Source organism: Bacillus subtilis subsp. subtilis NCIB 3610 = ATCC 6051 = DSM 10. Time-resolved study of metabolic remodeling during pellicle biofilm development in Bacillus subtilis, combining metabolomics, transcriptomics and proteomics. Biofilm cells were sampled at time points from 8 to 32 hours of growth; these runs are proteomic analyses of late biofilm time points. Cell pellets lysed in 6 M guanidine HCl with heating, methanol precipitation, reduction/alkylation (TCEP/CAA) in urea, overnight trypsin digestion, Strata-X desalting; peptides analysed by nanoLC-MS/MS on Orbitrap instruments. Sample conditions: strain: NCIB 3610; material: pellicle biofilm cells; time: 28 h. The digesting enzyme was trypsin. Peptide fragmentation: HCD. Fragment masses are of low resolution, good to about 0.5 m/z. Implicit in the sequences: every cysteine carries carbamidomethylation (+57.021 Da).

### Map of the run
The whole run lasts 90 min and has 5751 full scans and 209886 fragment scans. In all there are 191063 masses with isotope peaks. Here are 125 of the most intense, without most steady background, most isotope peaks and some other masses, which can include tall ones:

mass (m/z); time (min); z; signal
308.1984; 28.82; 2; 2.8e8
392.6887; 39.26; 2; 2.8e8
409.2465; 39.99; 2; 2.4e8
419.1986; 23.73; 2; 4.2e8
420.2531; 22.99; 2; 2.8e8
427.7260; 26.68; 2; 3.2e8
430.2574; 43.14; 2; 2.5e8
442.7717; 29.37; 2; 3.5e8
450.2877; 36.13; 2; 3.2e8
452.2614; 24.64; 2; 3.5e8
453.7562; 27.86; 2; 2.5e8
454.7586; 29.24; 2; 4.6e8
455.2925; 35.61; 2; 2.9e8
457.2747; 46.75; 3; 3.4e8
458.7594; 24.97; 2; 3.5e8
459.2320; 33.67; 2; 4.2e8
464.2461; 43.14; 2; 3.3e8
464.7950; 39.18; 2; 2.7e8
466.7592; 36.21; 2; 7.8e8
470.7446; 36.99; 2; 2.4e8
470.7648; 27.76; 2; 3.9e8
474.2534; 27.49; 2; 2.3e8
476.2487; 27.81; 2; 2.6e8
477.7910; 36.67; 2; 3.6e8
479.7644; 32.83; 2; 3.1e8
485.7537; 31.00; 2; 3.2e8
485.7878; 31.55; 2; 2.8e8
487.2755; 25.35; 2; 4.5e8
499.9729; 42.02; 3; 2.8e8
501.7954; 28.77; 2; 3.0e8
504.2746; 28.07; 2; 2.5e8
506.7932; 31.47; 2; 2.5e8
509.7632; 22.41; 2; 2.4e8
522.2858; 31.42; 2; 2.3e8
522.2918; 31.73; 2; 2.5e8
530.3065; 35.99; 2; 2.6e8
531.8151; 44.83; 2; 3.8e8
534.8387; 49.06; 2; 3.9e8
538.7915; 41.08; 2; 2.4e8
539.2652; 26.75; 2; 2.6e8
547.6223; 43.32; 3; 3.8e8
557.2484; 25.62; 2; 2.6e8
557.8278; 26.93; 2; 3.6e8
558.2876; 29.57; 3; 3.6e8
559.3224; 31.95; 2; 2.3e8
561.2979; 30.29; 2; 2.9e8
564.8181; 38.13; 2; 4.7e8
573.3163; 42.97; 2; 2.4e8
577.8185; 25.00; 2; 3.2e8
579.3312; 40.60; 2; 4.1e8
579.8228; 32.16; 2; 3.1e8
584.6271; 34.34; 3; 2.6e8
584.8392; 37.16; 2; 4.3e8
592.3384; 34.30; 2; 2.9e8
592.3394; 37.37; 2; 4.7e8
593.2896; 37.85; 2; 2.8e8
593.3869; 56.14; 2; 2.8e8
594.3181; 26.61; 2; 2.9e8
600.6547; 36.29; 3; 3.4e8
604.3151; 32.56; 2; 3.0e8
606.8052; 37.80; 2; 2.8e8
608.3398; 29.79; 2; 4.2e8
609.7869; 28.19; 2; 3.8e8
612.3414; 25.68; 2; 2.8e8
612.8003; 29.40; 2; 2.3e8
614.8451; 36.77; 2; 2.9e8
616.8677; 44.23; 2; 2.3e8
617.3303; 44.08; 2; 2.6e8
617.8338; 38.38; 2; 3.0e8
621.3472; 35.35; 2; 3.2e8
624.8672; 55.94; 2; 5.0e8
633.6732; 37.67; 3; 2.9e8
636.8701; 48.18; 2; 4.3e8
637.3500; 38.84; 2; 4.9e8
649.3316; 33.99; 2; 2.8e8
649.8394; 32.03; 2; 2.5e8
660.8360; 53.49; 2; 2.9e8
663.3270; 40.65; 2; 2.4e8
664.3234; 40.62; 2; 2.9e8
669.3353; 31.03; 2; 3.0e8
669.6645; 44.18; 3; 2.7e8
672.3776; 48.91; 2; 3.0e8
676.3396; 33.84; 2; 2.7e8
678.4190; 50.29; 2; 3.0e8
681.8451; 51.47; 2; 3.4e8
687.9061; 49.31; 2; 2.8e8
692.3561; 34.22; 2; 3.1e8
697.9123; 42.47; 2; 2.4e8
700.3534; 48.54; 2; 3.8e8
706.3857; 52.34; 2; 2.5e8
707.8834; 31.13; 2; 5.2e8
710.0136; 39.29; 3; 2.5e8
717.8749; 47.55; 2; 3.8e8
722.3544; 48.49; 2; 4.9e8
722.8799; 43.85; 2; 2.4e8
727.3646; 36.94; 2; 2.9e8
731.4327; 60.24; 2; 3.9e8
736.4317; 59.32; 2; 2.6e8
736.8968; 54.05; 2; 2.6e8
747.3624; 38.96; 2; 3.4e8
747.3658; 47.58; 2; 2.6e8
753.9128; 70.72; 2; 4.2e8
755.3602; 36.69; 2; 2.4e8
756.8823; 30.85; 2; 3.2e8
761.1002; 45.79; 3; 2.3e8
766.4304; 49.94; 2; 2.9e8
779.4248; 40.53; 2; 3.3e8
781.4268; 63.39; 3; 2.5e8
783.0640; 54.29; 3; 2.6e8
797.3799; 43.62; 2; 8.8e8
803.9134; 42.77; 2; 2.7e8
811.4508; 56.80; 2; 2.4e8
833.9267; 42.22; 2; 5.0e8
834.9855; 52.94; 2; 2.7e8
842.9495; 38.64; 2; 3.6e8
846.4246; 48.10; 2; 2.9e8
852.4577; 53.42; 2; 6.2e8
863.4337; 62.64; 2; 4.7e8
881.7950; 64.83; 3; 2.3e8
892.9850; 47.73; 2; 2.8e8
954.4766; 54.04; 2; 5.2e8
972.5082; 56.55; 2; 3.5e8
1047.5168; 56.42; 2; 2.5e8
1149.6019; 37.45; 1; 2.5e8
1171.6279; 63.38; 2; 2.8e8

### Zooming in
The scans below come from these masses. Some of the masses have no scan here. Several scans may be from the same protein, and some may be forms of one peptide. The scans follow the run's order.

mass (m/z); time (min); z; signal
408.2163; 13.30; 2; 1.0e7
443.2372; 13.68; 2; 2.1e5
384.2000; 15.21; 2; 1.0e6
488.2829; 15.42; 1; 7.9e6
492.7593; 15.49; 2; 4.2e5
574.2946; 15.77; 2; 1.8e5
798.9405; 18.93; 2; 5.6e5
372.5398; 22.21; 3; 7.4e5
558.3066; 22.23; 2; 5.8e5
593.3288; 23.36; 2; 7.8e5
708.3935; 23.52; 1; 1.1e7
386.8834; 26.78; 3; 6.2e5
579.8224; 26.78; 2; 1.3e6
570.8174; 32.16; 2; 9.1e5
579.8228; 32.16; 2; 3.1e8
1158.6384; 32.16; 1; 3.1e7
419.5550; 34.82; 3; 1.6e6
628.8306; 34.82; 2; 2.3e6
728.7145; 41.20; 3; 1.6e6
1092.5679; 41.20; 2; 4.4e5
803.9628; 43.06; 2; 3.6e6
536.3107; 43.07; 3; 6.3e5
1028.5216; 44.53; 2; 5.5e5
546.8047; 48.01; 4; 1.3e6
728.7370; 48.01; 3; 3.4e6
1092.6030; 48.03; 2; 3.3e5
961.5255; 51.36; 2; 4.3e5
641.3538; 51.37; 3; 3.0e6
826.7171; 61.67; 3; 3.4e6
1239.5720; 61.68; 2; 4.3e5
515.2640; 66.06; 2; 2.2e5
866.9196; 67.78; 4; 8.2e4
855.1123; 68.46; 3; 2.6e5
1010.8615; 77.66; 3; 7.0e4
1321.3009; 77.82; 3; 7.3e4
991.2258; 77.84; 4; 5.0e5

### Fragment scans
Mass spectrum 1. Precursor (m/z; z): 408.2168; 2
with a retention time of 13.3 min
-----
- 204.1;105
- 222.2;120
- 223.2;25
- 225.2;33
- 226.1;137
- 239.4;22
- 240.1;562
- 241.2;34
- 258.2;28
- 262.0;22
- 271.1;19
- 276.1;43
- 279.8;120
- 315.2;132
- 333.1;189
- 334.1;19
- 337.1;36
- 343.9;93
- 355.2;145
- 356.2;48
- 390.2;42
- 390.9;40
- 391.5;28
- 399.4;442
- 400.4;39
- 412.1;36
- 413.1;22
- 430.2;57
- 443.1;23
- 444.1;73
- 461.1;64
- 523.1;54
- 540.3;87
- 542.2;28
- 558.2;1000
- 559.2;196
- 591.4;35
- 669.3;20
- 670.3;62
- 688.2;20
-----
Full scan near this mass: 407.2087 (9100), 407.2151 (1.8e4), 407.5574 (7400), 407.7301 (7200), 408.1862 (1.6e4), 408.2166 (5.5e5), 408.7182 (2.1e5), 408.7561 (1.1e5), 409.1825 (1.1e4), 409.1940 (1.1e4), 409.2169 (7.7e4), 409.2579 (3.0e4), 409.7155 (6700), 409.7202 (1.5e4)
Ion assignments:
y5 558.2
b2-H2O 240.1
p-H2O²⁺ 399.4
y5 iso1 559.2
y3 333.1
b3 355.2
y3-H2O 315.2
y5²⁺ 279.8
y4-H2O²⁺ 222.2
y2 204.1
y6²⁺ 343.9
y5-H2O 540.3
y4-NH3 444.1
y4 461.1
b3 iso1 356.2
b3-H2O 337.1
b2 258.2
What it could be:
* EKPQEGK 99%

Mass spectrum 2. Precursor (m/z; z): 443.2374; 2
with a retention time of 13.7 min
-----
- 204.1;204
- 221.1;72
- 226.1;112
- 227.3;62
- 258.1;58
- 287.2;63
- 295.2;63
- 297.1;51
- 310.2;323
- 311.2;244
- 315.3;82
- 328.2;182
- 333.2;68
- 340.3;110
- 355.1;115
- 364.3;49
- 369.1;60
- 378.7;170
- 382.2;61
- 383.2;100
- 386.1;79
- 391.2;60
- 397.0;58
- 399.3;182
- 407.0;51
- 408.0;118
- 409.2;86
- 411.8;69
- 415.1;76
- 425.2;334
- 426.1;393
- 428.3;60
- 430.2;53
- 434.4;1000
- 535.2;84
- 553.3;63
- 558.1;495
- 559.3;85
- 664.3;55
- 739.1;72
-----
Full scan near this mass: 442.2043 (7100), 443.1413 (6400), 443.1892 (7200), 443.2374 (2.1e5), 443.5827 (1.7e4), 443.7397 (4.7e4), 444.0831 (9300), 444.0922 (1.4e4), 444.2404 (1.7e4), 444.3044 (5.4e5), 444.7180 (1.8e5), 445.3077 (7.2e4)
Against scan 1, this peptide measures about 70.04 Da heavier. The peaks in common include scan 1's y2, y3 and y5. Moved by the same mass, divided by the ion's charge: that scan's b2 to 328.2, b3 to 425.2, y6²⁺ to 378.7.
Ion assignments:
p-H2O²⁺ 434.4
y5 558.1
b3 425.2
b2-H2O 310.2
y2 204.1
b2 328.2
y6²⁺ 378.7
b3-NH3 408.0
y5 iso1 559.3
b4-H2O 535.2
y3 333.2
b4 553.3
b5-H2O 664.3
What it could be:
* EK(+70.04)PQEGK 90%

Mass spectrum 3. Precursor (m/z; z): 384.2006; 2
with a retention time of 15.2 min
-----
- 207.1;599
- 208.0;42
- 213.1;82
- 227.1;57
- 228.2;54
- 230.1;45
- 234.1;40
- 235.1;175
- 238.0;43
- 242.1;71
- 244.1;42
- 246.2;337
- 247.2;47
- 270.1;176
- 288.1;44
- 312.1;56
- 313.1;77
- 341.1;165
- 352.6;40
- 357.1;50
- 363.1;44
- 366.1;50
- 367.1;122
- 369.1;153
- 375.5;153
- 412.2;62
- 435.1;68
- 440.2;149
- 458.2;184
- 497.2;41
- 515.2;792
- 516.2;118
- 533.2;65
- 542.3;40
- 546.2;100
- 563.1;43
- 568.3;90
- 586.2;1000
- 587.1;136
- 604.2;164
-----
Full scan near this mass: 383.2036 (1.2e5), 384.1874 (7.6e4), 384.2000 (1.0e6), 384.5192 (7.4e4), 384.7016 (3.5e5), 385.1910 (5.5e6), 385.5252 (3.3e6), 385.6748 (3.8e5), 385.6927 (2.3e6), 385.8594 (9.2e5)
Ion assignments:
a2 207.1
y2 246.2
y4-H2O 458.2
b2 235.1
y6 604.2
y5 533.2
What it could be:
* YAGTEVK 60%
* another sequence or form 40%

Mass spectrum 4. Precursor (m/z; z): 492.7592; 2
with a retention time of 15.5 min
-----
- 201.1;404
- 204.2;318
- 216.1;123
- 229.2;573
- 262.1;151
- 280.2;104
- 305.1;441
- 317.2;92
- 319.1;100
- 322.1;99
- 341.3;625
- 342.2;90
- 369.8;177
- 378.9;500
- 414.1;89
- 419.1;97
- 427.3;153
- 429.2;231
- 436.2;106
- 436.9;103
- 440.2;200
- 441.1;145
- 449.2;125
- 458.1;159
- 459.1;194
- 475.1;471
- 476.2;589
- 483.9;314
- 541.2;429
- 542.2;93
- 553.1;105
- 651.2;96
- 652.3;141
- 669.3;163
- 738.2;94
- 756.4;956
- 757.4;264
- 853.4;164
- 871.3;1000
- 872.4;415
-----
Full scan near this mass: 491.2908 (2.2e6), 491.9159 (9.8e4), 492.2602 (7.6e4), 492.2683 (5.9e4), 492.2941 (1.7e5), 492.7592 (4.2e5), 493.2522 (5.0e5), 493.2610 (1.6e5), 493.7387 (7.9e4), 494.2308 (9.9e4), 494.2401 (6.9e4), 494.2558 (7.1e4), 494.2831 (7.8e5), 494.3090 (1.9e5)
Ion assignments:
y8 871.3
y7 756.4
y3 341.3
b2 229.2
y7²⁺ 378.9
y5 541.2
y8 iso1 872.4
a2 201.1
y2 204.2
p-H2O²⁺ 483.9
y7 iso1 757.4
y4 440.2
y8-H2O 853.4
y6 669.3
b4-NH3 or y8-H2O²⁺ 427.3
y6-NH3 652.3
y8²⁺ 436.2
y5 iso1 542.2
What it could be:
* IDSQTVHGK 99%

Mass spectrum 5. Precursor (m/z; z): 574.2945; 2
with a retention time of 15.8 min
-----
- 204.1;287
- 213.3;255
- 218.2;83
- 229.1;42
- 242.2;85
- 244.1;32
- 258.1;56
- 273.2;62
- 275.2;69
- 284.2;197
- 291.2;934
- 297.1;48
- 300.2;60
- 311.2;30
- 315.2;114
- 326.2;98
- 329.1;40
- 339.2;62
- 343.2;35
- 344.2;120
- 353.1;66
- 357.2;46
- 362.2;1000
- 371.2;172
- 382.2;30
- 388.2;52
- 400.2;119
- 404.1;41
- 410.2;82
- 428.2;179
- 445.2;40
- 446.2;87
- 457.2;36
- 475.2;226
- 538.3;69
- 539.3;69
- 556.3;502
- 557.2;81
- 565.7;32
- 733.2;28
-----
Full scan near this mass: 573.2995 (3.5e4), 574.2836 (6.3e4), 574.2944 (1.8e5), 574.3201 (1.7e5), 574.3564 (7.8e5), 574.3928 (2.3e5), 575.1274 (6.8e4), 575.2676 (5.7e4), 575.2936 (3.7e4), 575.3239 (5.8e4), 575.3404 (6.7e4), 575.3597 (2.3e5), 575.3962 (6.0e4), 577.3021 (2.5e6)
Ion assignments: -
What it could be: no confident match

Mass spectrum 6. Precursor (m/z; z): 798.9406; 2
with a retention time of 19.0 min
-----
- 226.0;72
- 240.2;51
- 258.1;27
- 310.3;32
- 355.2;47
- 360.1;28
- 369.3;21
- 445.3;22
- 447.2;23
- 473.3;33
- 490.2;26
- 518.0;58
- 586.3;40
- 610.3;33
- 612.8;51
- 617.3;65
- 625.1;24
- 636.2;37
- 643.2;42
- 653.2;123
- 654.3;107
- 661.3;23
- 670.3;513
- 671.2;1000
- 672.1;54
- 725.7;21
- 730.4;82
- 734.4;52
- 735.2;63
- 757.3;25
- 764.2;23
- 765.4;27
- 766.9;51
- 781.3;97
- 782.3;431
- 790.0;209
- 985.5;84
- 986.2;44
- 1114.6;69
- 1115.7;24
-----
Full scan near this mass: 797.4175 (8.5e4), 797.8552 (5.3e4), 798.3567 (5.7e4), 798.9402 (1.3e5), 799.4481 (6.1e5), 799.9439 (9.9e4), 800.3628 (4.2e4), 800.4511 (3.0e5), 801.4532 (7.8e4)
Compared with scan 1, this peptide measures about 781.45 Da heavier. The peaks in common include that scan's b2 and b3. Moved by the same mass, divided by the ion's charge: that scan's y2 to 985.5 (y10 here), y3 to 1114.6 (y11 here), y5²⁺ to 670.3 (y13²⁺ here), y6²⁺ to 734.4 (y14²⁺ here).
Ion assignments:
y13²⁺ 670.3
p-H2O²⁺ 790.0
y10 985.5
y8 730.4
y11 1114.6
y7 617.3
y14²⁺ 734.4
b2-H2O 240.2
b3 355.2
b2 258.1
y11 iso1 1115.7
y5 447.2
What it could be:
* EKPQEGK(+70.04)IVAAGSGR 85%
* another sequence or form 15%

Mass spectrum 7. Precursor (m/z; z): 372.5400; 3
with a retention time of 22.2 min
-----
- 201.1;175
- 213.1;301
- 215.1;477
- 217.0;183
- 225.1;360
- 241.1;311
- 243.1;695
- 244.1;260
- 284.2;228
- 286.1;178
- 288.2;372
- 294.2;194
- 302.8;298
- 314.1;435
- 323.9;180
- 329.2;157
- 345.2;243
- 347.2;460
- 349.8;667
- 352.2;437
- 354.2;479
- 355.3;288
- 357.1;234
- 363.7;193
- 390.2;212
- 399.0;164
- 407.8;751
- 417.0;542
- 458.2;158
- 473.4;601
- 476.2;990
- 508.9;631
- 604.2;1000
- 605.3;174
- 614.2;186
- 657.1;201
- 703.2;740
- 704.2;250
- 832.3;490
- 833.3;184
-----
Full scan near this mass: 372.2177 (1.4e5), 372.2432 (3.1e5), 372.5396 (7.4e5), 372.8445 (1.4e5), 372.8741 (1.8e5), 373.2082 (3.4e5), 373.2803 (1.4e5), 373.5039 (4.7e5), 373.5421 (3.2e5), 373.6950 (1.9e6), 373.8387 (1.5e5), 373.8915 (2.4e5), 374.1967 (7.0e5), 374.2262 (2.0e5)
Ion assignments:
y5 604.2
y4 476.2
y6 703.2
y9²⁺ 508.9
y8²⁺ 473.4
y7²⁺ 417.0
y7 832.3
y3 347.2
y6²⁺ 352.2
y5²⁺ 302.8
y6 iso1 704.2
b3 284.2
y7 iso1 833.3
y5 iso1 605.3
y4-H2O 458.2
What it could be:
* VALEVKEGDR 99%

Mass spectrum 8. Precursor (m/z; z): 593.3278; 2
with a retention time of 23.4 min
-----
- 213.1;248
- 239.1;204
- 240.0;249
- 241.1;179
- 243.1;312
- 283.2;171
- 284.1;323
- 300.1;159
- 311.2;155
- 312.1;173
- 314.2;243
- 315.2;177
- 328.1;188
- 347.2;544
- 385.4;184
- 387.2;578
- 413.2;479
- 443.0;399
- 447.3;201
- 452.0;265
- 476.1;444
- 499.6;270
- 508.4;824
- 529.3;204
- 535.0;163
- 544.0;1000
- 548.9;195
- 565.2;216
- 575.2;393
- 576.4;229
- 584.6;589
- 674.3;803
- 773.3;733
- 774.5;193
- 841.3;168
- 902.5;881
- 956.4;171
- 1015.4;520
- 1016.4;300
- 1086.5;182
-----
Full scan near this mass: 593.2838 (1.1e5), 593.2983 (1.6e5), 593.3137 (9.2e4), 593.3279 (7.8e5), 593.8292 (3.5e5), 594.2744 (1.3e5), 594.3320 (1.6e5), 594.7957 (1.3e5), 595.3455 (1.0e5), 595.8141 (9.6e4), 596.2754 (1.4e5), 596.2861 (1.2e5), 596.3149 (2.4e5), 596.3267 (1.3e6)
Compared with scan 7, the neutral mass is about 70.04 Da heavier. Shared peaks include that scan's b3, y3 and y4. Moved by the same mass, divided by the ion's charge: that scan's y5 to 674.3, y6 to 773.3, y6²⁺ to 387.2, y7 to 902.5, y7²⁺ to 452.0.
Ion assignments:
y9²⁺ 544.0
y7 902.5
y8²⁺ 508.4
y5 674.3
y6 773.3
p-H2O²⁺ 584.6
y6²⁺ 387.2
y3 347.2
y8 1015.4
b4 413.2
y4 476.1
b3 284.1
y8 iso1 1016.4
y7²⁺ 452.0
y6 iso1 774.5
y9 1086.5
What it could be:
* VALEVK(+70.04)EGDR 90%

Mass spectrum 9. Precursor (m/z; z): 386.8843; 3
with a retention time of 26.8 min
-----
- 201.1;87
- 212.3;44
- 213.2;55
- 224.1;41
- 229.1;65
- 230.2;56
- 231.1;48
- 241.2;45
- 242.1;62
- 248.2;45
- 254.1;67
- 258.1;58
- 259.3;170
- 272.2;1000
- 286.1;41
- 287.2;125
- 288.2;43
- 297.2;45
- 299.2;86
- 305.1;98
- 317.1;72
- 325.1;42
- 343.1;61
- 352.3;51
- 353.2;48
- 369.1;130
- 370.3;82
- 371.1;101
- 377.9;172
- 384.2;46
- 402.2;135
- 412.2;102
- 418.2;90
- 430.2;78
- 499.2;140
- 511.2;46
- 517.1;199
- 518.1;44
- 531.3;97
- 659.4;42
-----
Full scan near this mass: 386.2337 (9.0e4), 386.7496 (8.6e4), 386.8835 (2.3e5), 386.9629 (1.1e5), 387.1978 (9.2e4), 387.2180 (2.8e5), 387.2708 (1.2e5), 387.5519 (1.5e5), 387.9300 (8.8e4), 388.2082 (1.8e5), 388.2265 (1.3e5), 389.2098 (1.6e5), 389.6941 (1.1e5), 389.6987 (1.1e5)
Ion assignments:
y5 517.1
y5²⁺ 259.3
y5-H2O 499.2
y4-H2O or a5 402.2
y3-H2O 287.2
b5-H2O 412.2
y3 305.1
y2-NH3 201.1
b4-H2O 299.2
b5 430.2
b4 317.1
b3-H2O 242.1
y5 iso1 518.1
What it could be:
* TASGIVLPDSAK 90%

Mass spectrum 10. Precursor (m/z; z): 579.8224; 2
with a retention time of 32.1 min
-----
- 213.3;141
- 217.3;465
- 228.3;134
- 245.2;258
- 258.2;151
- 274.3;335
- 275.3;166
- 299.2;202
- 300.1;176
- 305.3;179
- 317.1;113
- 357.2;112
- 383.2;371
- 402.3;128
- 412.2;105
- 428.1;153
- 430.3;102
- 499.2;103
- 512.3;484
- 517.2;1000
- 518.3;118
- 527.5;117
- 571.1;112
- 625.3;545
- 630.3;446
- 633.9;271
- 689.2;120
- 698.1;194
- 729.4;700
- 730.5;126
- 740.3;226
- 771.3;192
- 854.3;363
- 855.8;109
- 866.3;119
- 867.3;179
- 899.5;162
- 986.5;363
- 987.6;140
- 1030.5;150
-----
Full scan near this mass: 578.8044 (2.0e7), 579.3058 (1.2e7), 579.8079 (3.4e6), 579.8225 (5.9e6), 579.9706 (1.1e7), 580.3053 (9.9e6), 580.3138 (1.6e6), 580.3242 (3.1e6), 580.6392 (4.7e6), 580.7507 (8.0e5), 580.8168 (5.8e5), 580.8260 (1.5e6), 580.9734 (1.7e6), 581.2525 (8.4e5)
Same neutral mass as scan 9, at another charge, but 5 min later. Recurring here: scan 9's b4, b5, y3 and y5.
Ion assignments:
y5 517.2
y7 729.4
y6 630.3
b9 854.3
y10 986.5
b4-H2O 299.2
y3 305.3
y9 899.5
y10 iso1 987.6
a5 402.3
y7 iso1 730.5
y5 iso1 518.3
b4 317.1
p-H2O²⁺ 571.1
b5-H2O 412.2
y5-H2O 499.2
b5 430.3
What it could be:
* TASGIVLPDSAK 99%

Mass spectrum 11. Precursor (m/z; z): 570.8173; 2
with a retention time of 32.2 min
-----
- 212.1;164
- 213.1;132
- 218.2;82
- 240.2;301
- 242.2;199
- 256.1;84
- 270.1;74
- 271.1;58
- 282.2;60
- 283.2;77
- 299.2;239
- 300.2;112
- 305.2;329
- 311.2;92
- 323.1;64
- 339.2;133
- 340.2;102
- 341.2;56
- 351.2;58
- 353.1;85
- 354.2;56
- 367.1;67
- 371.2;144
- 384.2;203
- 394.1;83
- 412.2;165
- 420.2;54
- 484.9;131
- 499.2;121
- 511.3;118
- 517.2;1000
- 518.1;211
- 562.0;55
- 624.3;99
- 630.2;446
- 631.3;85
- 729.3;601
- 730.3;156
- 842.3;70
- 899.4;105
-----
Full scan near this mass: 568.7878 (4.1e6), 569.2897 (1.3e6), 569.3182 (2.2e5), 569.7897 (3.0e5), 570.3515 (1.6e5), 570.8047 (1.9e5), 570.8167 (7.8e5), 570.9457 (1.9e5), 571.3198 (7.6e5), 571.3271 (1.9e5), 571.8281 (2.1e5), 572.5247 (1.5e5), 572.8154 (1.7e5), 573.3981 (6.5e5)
Compared with scan 10, the neutral mass is about 18.01 Da lighter. Recurring here: scan 10's y3, y5, y6, y7 and y9. Shifted by that mass: scan 10's b4 to 299.2, b5 to 412.2.
Ion assignments:
y5 517.2
y7 729.3
y6 630.2
y3 305.2
b4 299.2
y5 iso1 518.1
a5 384.2
b3 242.2
b5 412.2
y7 iso1 730.3
y10²⁺ 484.9
y5-H2O 499.2
b6 511.3
y9 899.4
b7 624.3
y6 iso1 631.3
b5-H2O 394.1
y2 218.2
y8 842.3
b4-NH3 282.2
p-H2O²⁺ 562.0
y4 420.2
What it could be:
* TAS(-18.01)GIVLPDSAK 75%
* T(-18.01)ASGIVLPDSAK 15%
These differ only in where the modification sits.

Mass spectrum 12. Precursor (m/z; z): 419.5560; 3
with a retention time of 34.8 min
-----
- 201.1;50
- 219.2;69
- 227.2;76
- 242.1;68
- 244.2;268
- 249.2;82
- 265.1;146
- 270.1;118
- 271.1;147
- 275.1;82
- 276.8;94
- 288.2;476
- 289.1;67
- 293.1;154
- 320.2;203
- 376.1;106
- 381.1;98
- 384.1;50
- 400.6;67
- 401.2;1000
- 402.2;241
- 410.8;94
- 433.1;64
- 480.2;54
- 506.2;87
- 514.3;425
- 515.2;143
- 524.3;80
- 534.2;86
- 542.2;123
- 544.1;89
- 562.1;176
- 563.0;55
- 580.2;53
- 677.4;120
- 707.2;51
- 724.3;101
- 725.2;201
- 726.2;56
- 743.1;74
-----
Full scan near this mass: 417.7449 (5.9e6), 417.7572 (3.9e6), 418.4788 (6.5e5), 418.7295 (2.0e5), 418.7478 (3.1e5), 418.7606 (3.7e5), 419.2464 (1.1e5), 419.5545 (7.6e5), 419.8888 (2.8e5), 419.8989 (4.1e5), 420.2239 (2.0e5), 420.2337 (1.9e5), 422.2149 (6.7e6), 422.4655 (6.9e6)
Ion assignments:
y3 401.2
y2 288.2
y4 514.3
y3 iso1 402.2
b6-H2O 725.2
b2 293.1
y2-NH3 271.1
a2 265.1
y4 iso1 515.2
b9²⁺ 542.2
y5 677.4
b2-H2O 275.1
b6 743.1
b4-H2O 433.1
b6-H2O iso1 726.2
b5 580.2
y3²⁺ 201.1
y3-NH3 384.1
What it could be:
* YEGTEYLILR 99%

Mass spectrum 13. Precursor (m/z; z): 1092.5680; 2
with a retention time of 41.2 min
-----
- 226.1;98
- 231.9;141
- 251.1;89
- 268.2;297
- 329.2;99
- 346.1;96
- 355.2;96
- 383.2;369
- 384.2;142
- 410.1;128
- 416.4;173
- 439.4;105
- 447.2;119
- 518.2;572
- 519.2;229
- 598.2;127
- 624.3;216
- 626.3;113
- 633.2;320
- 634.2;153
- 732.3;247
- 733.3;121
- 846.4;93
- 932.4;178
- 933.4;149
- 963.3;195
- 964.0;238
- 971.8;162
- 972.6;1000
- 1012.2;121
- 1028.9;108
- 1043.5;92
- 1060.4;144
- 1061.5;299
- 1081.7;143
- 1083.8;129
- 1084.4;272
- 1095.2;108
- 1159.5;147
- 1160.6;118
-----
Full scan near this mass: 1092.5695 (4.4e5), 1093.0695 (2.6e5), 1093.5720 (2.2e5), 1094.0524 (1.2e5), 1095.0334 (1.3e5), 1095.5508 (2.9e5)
Ion assignments:
y5 518.2
y6 633.2
y7 732.3
y5 iso1 519.2
b6 624.3
y9 932.4
y6 iso1 634.2
y11 1159.5
y10 1060.4
y7 iso1 733.3
y4 447.2
y11 iso1 1160.6
y3-NH3 329.2
y3 346.1
y10-NH3 1043.5
What it could be:
* KLPVADGGEGTVQSLVDATNGR 99%

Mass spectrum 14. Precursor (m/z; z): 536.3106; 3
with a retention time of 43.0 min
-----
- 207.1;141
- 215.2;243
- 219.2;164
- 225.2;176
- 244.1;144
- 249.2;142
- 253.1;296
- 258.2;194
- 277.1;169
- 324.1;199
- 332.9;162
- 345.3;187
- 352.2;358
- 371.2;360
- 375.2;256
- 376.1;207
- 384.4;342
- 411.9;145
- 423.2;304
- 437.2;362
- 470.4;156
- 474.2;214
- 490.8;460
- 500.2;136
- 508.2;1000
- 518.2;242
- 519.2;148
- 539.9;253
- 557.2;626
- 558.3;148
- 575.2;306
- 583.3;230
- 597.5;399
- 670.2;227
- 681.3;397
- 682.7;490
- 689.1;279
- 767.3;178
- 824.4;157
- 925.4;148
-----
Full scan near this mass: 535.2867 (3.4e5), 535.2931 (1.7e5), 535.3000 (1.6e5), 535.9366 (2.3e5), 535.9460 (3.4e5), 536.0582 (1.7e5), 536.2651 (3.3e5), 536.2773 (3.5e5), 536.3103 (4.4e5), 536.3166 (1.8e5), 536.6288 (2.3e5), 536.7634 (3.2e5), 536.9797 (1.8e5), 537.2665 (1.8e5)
Ion assignments:
y5 557.2
y3 371.2
y7²⁺ 384.4
y7-H2O²⁺ 375.2
b5 583.3
y6 670.2
y7 767.3
y8 824.4
y5 iso1 558.3
y9 925.4
b8-H2O²⁺ 411.9
y4 500.2
What it could be:
* IIEQVVTGPLGEPVR 99%

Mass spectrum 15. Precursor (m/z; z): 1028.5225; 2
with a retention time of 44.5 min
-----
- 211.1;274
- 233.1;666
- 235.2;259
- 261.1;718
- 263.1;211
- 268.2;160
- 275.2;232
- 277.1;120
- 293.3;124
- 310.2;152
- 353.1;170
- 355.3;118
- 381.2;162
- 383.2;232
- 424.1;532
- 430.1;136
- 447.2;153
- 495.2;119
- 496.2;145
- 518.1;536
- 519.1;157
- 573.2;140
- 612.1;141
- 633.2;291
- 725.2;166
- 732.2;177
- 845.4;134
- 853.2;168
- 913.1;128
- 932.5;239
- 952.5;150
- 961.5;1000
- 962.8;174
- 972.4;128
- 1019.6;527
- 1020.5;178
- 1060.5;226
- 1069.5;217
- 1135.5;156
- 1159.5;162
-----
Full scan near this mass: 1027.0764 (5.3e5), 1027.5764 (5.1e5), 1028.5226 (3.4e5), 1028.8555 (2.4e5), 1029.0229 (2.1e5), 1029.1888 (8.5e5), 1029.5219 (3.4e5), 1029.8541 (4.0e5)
Compared with scan 13, this peptide measures about 128.09 Da lighter. Recurring here: that scan's y4, y5, y6, y7, y9, y10 and y11. Shifted by that mass: scan 13's b6 to 496.2 (b5 here).
Ion assignments:
y5 518.1
p-H2O²⁺ 1019.6
y6 633.2
b2 211.1
y9 932.5
y10 1060.5
y7 732.2
a4 353.1
b4 381.2
y11 1159.5
y5 iso1 519.1
y4 447.2
b3 310.2
b5 496.2
y4-NH3 430.1
y8 845.4
y20²⁺ 972.4
What it could be:
* LPVADGGEGTVQSLVDATNGR 99%

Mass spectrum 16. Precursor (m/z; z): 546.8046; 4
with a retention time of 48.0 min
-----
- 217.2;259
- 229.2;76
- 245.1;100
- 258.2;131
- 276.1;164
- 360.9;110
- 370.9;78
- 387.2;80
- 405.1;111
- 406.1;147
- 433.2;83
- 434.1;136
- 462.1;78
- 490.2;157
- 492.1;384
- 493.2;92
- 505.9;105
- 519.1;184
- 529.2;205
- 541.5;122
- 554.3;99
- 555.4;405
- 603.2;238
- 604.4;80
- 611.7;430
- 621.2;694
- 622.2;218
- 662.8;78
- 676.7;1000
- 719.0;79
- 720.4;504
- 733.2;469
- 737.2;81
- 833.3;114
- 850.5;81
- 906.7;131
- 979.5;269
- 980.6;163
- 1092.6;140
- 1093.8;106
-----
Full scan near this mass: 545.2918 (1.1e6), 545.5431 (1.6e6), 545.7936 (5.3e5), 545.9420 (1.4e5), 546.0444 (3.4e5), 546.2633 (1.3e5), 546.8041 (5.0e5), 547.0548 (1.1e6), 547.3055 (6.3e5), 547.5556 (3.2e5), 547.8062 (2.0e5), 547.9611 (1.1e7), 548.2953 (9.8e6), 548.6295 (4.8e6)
Ion assignments:
b12²⁺ 676.7
y5 621.2
y6 720.4
b13²⁺ 733.2
b11²⁺ 611.7
b10²⁺ 555.4
y4 492.1
y5 iso1 622.2
y2 276.1
b10-NH3 1092.6
y16²⁺ 906.7
y2-H2O 258.2
y7 833.3
y3 405.1
b10-NH3 iso1 1093.8
b9²⁺ 505.9
b2 245.1
y4 iso1 493.2
y3-H2O 387.2
What it could be:
* MLKPLGDRVVIELVESEEK 99%

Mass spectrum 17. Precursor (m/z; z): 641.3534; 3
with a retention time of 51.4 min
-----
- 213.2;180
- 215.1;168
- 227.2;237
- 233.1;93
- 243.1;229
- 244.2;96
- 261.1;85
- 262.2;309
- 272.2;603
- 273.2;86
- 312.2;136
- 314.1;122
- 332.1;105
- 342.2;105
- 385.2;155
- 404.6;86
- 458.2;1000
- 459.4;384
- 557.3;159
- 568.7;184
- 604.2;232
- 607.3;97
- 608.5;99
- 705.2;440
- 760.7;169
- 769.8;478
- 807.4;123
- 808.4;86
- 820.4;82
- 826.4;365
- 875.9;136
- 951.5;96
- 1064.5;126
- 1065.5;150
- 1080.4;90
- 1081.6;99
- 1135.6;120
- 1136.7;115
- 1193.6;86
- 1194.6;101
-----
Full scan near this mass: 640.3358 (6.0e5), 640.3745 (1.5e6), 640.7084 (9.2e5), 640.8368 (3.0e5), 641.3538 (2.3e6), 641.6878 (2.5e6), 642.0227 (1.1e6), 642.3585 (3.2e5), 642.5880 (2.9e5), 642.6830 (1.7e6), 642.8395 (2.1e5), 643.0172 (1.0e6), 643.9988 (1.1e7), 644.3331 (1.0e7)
Ion assignments:
y4 458.2
b3 272.2
y15²⁺ 769.8
y14²⁺ 705.2
y16²⁺ 826.4
y2 262.2
y12²⁺ 604.2
y11²⁺ 568.7
y5 557.3
b4 385.2
y17²⁺ 875.9
y10 1064.5
y7 807.4
y11 1135.6
What it could be:
* TAVIEMAAASGLHLVPVDK 99%

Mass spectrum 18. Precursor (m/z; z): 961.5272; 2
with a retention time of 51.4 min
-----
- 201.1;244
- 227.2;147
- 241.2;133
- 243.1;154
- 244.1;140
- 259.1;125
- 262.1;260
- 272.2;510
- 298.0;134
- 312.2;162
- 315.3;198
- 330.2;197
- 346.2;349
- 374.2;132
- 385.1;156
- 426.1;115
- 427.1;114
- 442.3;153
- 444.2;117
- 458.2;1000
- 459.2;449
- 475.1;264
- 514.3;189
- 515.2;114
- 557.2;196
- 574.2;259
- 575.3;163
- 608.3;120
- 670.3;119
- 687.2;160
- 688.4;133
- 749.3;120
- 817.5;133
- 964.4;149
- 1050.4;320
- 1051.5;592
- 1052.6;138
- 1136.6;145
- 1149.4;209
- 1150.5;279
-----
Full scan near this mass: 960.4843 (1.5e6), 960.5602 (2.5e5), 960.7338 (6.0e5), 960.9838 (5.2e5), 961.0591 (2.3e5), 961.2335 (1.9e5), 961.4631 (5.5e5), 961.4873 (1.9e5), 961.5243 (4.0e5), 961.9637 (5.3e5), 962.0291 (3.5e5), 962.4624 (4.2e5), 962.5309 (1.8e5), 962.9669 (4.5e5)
Same neutral mass as scan 17, in a different charge state and at about the same time. The peaks in common include that scan's b3, b4, y2, y4 and y5.
Ion assignments:
y4 458.2
b3 272.2
y2 262.1
y5 557.2
b5 514.3
b4 385.1
y6 670.3
What it could be:
* TAVIEMAAASGLHLVPVDK 90%

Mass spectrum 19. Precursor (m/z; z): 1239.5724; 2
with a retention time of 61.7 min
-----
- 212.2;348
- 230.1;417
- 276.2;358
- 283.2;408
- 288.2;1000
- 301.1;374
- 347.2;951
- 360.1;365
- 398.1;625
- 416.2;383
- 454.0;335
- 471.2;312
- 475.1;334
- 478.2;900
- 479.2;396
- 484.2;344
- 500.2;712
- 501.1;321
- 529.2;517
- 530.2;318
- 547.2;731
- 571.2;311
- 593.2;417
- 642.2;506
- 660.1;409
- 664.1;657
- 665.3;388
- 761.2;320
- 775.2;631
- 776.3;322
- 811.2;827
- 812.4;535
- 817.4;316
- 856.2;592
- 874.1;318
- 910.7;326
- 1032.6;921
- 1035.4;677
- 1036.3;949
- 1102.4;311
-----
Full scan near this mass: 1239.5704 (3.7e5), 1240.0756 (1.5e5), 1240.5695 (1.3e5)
Ion assignments:
y3 347.2
y4 478.2
y7 811.2
b6 547.2
y9 1035.4
y6 664.1
b8 775.2
b5-H2O 398.1
y7 iso1 812.4
b6-H2O 529.2
b7-H2O 642.2
b3 230.1
y5 593.2
b7 660.1
y4 iso1 479.2
b5 416.2
b4 301.1
y2 276.2
b8 iso1 776.3
b11 1102.4
What it could be:
* GATADMLDVLDQNVSHFADMAEK 99%

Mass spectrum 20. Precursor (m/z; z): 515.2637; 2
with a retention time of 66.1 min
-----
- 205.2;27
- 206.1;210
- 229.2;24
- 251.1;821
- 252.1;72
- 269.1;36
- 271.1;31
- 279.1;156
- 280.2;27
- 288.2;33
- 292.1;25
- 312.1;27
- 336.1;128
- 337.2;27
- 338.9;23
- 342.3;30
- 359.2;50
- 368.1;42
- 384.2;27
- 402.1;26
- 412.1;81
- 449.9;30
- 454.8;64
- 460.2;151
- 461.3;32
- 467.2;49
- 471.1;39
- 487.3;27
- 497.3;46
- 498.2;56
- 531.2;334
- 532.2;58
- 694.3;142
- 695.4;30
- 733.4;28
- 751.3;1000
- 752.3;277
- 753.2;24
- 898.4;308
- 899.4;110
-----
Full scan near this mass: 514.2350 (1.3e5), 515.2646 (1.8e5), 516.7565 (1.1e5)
Ion assignments: -
What it could be: unidentified

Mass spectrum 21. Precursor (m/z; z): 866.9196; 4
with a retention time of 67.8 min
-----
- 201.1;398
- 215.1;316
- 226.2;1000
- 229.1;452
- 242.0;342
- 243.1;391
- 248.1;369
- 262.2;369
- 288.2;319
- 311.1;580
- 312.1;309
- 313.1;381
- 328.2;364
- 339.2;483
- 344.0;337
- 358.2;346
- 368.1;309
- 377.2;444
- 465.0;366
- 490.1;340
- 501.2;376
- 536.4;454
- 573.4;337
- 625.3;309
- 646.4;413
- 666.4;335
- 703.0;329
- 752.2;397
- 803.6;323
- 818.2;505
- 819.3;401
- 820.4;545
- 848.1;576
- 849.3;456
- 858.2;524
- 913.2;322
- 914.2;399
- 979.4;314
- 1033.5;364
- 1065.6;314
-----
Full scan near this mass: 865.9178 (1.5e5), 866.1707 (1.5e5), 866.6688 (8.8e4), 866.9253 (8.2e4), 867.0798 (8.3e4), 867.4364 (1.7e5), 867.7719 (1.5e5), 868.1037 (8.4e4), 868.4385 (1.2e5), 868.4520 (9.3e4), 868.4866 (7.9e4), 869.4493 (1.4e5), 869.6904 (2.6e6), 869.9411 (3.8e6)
Ion assignments: -
What it could be: unassigned

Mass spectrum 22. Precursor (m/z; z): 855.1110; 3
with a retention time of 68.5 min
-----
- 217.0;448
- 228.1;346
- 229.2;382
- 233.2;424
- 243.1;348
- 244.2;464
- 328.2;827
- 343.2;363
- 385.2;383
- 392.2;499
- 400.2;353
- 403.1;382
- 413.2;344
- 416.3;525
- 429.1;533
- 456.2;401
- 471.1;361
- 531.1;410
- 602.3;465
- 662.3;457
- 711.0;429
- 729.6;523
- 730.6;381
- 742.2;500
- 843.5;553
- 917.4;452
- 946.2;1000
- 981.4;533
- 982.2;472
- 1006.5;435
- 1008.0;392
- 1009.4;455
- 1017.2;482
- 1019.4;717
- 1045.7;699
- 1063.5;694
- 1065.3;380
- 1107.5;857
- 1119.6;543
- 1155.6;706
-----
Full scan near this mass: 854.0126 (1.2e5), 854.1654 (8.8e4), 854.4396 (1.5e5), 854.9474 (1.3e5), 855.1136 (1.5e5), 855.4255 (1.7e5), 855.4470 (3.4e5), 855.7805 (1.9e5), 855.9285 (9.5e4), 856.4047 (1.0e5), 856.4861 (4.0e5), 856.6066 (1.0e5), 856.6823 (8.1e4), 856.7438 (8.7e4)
Ion assignments:
y17²⁺ 946.2
y9 1107.5
y20²⁺ 1045.7
y7 843.5
b20²⁺ or y18²⁺ 981.4
y3 416.3
y19²⁺ or b21²⁺ 1017.2
y5 or b7 602.3
b19²⁺ or y16²⁺ 917.4
b2 217.0
y8 1006.5
y12²⁺ 711.0
b6 531.1
b5-H2O 456.2
b4 403.1
What it could be:
* DTEGAGAAGGLGWSLLTYLQADLKR 99%

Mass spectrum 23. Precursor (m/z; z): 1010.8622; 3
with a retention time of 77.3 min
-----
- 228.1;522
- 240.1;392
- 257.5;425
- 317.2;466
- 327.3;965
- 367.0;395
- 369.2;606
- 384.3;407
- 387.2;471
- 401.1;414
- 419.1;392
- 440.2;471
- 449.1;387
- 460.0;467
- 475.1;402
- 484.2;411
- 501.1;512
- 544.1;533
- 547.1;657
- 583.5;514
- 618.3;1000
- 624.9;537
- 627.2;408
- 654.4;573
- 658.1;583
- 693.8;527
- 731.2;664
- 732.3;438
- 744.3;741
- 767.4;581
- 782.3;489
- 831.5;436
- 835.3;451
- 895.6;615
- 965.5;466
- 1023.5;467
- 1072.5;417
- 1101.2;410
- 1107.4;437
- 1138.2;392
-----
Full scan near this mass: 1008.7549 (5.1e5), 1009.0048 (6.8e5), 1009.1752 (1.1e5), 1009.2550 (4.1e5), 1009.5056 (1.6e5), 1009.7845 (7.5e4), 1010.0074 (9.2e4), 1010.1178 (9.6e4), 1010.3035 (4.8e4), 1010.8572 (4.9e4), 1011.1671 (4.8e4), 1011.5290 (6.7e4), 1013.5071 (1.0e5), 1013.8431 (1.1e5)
Ion assignments: -
What it could be: none found

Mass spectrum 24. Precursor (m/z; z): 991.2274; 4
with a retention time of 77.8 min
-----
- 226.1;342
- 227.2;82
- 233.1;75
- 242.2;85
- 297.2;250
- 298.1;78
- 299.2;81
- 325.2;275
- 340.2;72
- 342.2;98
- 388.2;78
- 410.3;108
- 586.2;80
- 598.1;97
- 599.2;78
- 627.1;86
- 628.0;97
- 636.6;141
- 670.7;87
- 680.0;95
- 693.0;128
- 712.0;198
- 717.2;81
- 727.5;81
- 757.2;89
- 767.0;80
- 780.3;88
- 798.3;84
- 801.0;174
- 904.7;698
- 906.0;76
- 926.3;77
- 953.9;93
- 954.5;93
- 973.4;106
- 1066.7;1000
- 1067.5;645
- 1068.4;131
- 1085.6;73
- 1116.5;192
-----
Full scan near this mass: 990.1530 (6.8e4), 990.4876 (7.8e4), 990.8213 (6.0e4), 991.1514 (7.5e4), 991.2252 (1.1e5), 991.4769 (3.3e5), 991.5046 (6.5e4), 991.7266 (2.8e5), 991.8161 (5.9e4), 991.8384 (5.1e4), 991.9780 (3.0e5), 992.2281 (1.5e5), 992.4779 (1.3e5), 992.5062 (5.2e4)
Ion assignments:
y19²⁺ 1066.7
y15²⁺ 904.7
y20²⁺ or b32-H2O³⁺ 1116.5
b12²⁺ 636.6
b13²⁺ 693.0
y4 598.1
y16²⁺ or y26-H2O³⁺ 953.9
y6-H2O 780.3
y6 798.3
y5 727.5
b4 388.2
b10 1085.6
What it could be:
* DSNAVYQHGIDALFSIVPGAVPLEDAFEHAAEYMER 90%

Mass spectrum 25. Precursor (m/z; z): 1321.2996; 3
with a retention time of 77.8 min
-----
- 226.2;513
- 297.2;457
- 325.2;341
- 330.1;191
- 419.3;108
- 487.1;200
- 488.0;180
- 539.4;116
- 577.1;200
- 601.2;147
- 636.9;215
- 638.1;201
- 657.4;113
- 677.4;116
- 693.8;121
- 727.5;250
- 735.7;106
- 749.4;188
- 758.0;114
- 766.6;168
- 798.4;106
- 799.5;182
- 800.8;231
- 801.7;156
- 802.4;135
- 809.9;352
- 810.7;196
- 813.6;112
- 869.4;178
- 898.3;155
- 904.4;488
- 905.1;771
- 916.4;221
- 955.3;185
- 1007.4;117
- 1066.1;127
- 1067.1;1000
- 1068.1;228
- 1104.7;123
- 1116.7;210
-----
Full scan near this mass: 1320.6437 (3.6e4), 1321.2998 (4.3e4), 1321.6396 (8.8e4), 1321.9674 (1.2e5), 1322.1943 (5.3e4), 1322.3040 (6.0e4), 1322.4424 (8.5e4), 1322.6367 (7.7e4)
Same neutral mass as scan 24, in a different charge state and at about the same time. Recurring here: that scan's y5, y6 and y15²⁺.
Ion assignments:
y15²⁺ 904.4
b15²⁺ 809.9
y5 727.5
b5 487.1
b9-NH3 or b18-H2O²⁺ 955.3
y13²⁺ 799.5
y7 869.4
b14²⁺ 766.6
y11²⁺ 677.4
y6 798.4
What it could be:
* DSNAVYQHGIDALFSIVPGAVPLEDAFEHAAEYMER 90%

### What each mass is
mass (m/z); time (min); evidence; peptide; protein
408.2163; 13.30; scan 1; EKPQEGK; groES
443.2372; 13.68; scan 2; EK(+70.04)PQEGK; groES
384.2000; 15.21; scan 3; YAGTEVK (uncertain); groES, if the peptide is right
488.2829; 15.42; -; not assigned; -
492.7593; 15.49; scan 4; IDSQTVHGK; glxK
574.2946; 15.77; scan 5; not assigned; -
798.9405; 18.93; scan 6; EKPQEGK(+70.04)IVAAGSGR; groES
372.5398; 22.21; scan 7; VALEVKEGDR; groES
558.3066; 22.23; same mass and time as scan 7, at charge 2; VALEVKEGDR; groES
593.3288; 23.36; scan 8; VALEVK(+70.04)EGDR; groES
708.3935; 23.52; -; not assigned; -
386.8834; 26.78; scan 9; TASGIVLPDSAK; groES
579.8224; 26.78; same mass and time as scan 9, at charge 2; TASGIVLPDSAK; groES
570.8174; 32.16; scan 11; TAS(-18.01)GIVLPDSAK (site uncertain); groES
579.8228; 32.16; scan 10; TASGIVLPDSAK; groES
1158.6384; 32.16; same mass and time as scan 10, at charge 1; TASGIVLPDSAK; groES
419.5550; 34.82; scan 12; YEGTEYLILR; groES
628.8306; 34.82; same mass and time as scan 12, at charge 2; YEGTEYLILR; groES
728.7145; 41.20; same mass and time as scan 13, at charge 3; KLPVADGGEGTVQSLVDATNGR; glxK
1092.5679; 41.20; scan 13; KLPVADGGEGTVQSLVDATNGR; glxK
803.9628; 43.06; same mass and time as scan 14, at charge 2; IIEQVVTGPLGEPVR; glxK
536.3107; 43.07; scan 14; IIEQVVTGPLGEPVR; glxK
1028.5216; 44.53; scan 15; LPVADGGEGTVQSLVDATNGR; glxK
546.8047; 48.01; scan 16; MLKPLGDRVVIELVESEEK; groES
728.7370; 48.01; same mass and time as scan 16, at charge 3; MLKPLGDRVVIELVESEEK; groES
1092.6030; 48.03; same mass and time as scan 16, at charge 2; MLKPLGDRVVIELVESEEK; groES
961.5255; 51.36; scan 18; TAVIEMAAASGLHLVPVDK; glxK
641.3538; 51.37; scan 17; TAVIEMAAASGLHLVPVDK; glxK
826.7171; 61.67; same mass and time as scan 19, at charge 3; GATADMLDVLDQNVSHFADMAEK; glxK
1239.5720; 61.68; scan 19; GATADMLDVLDQNVSHFADMAEK; glxK
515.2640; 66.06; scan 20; not assigned; -
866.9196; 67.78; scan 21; not assigned; -
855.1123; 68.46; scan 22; DTEGAGAAGGLGWSLLTYLQADLKR; glxK
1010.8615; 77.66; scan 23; not assigned; -
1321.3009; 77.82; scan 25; DSNAVYQHGIDALFSIVPGAVPLEDAFEHAAEYMER; glxK
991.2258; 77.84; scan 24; DSNAVYQHGIDALFSIVPGAVPLEDAFEHAAEYMER; glxK

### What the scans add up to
- Scans 1, 2, 6, 7, 8, 9, 10, 11, 12 and 16: 6 peptides of Co-chaperonin GroES (groES, P28599). These scans cover residues 1-46, 54-63 and 76-85 of its 94 residues. Scan 3 may belong here too.
- Scans 4, 13, 14, 15, 17, 18, 19, 22, 24 and 25: 8 peptides of Glycerate kinase (glxK, P42100). These scans cover residues 38-74, 85-103, 213-235, 243-267, 295-303 and 329-364 of its 382 residues.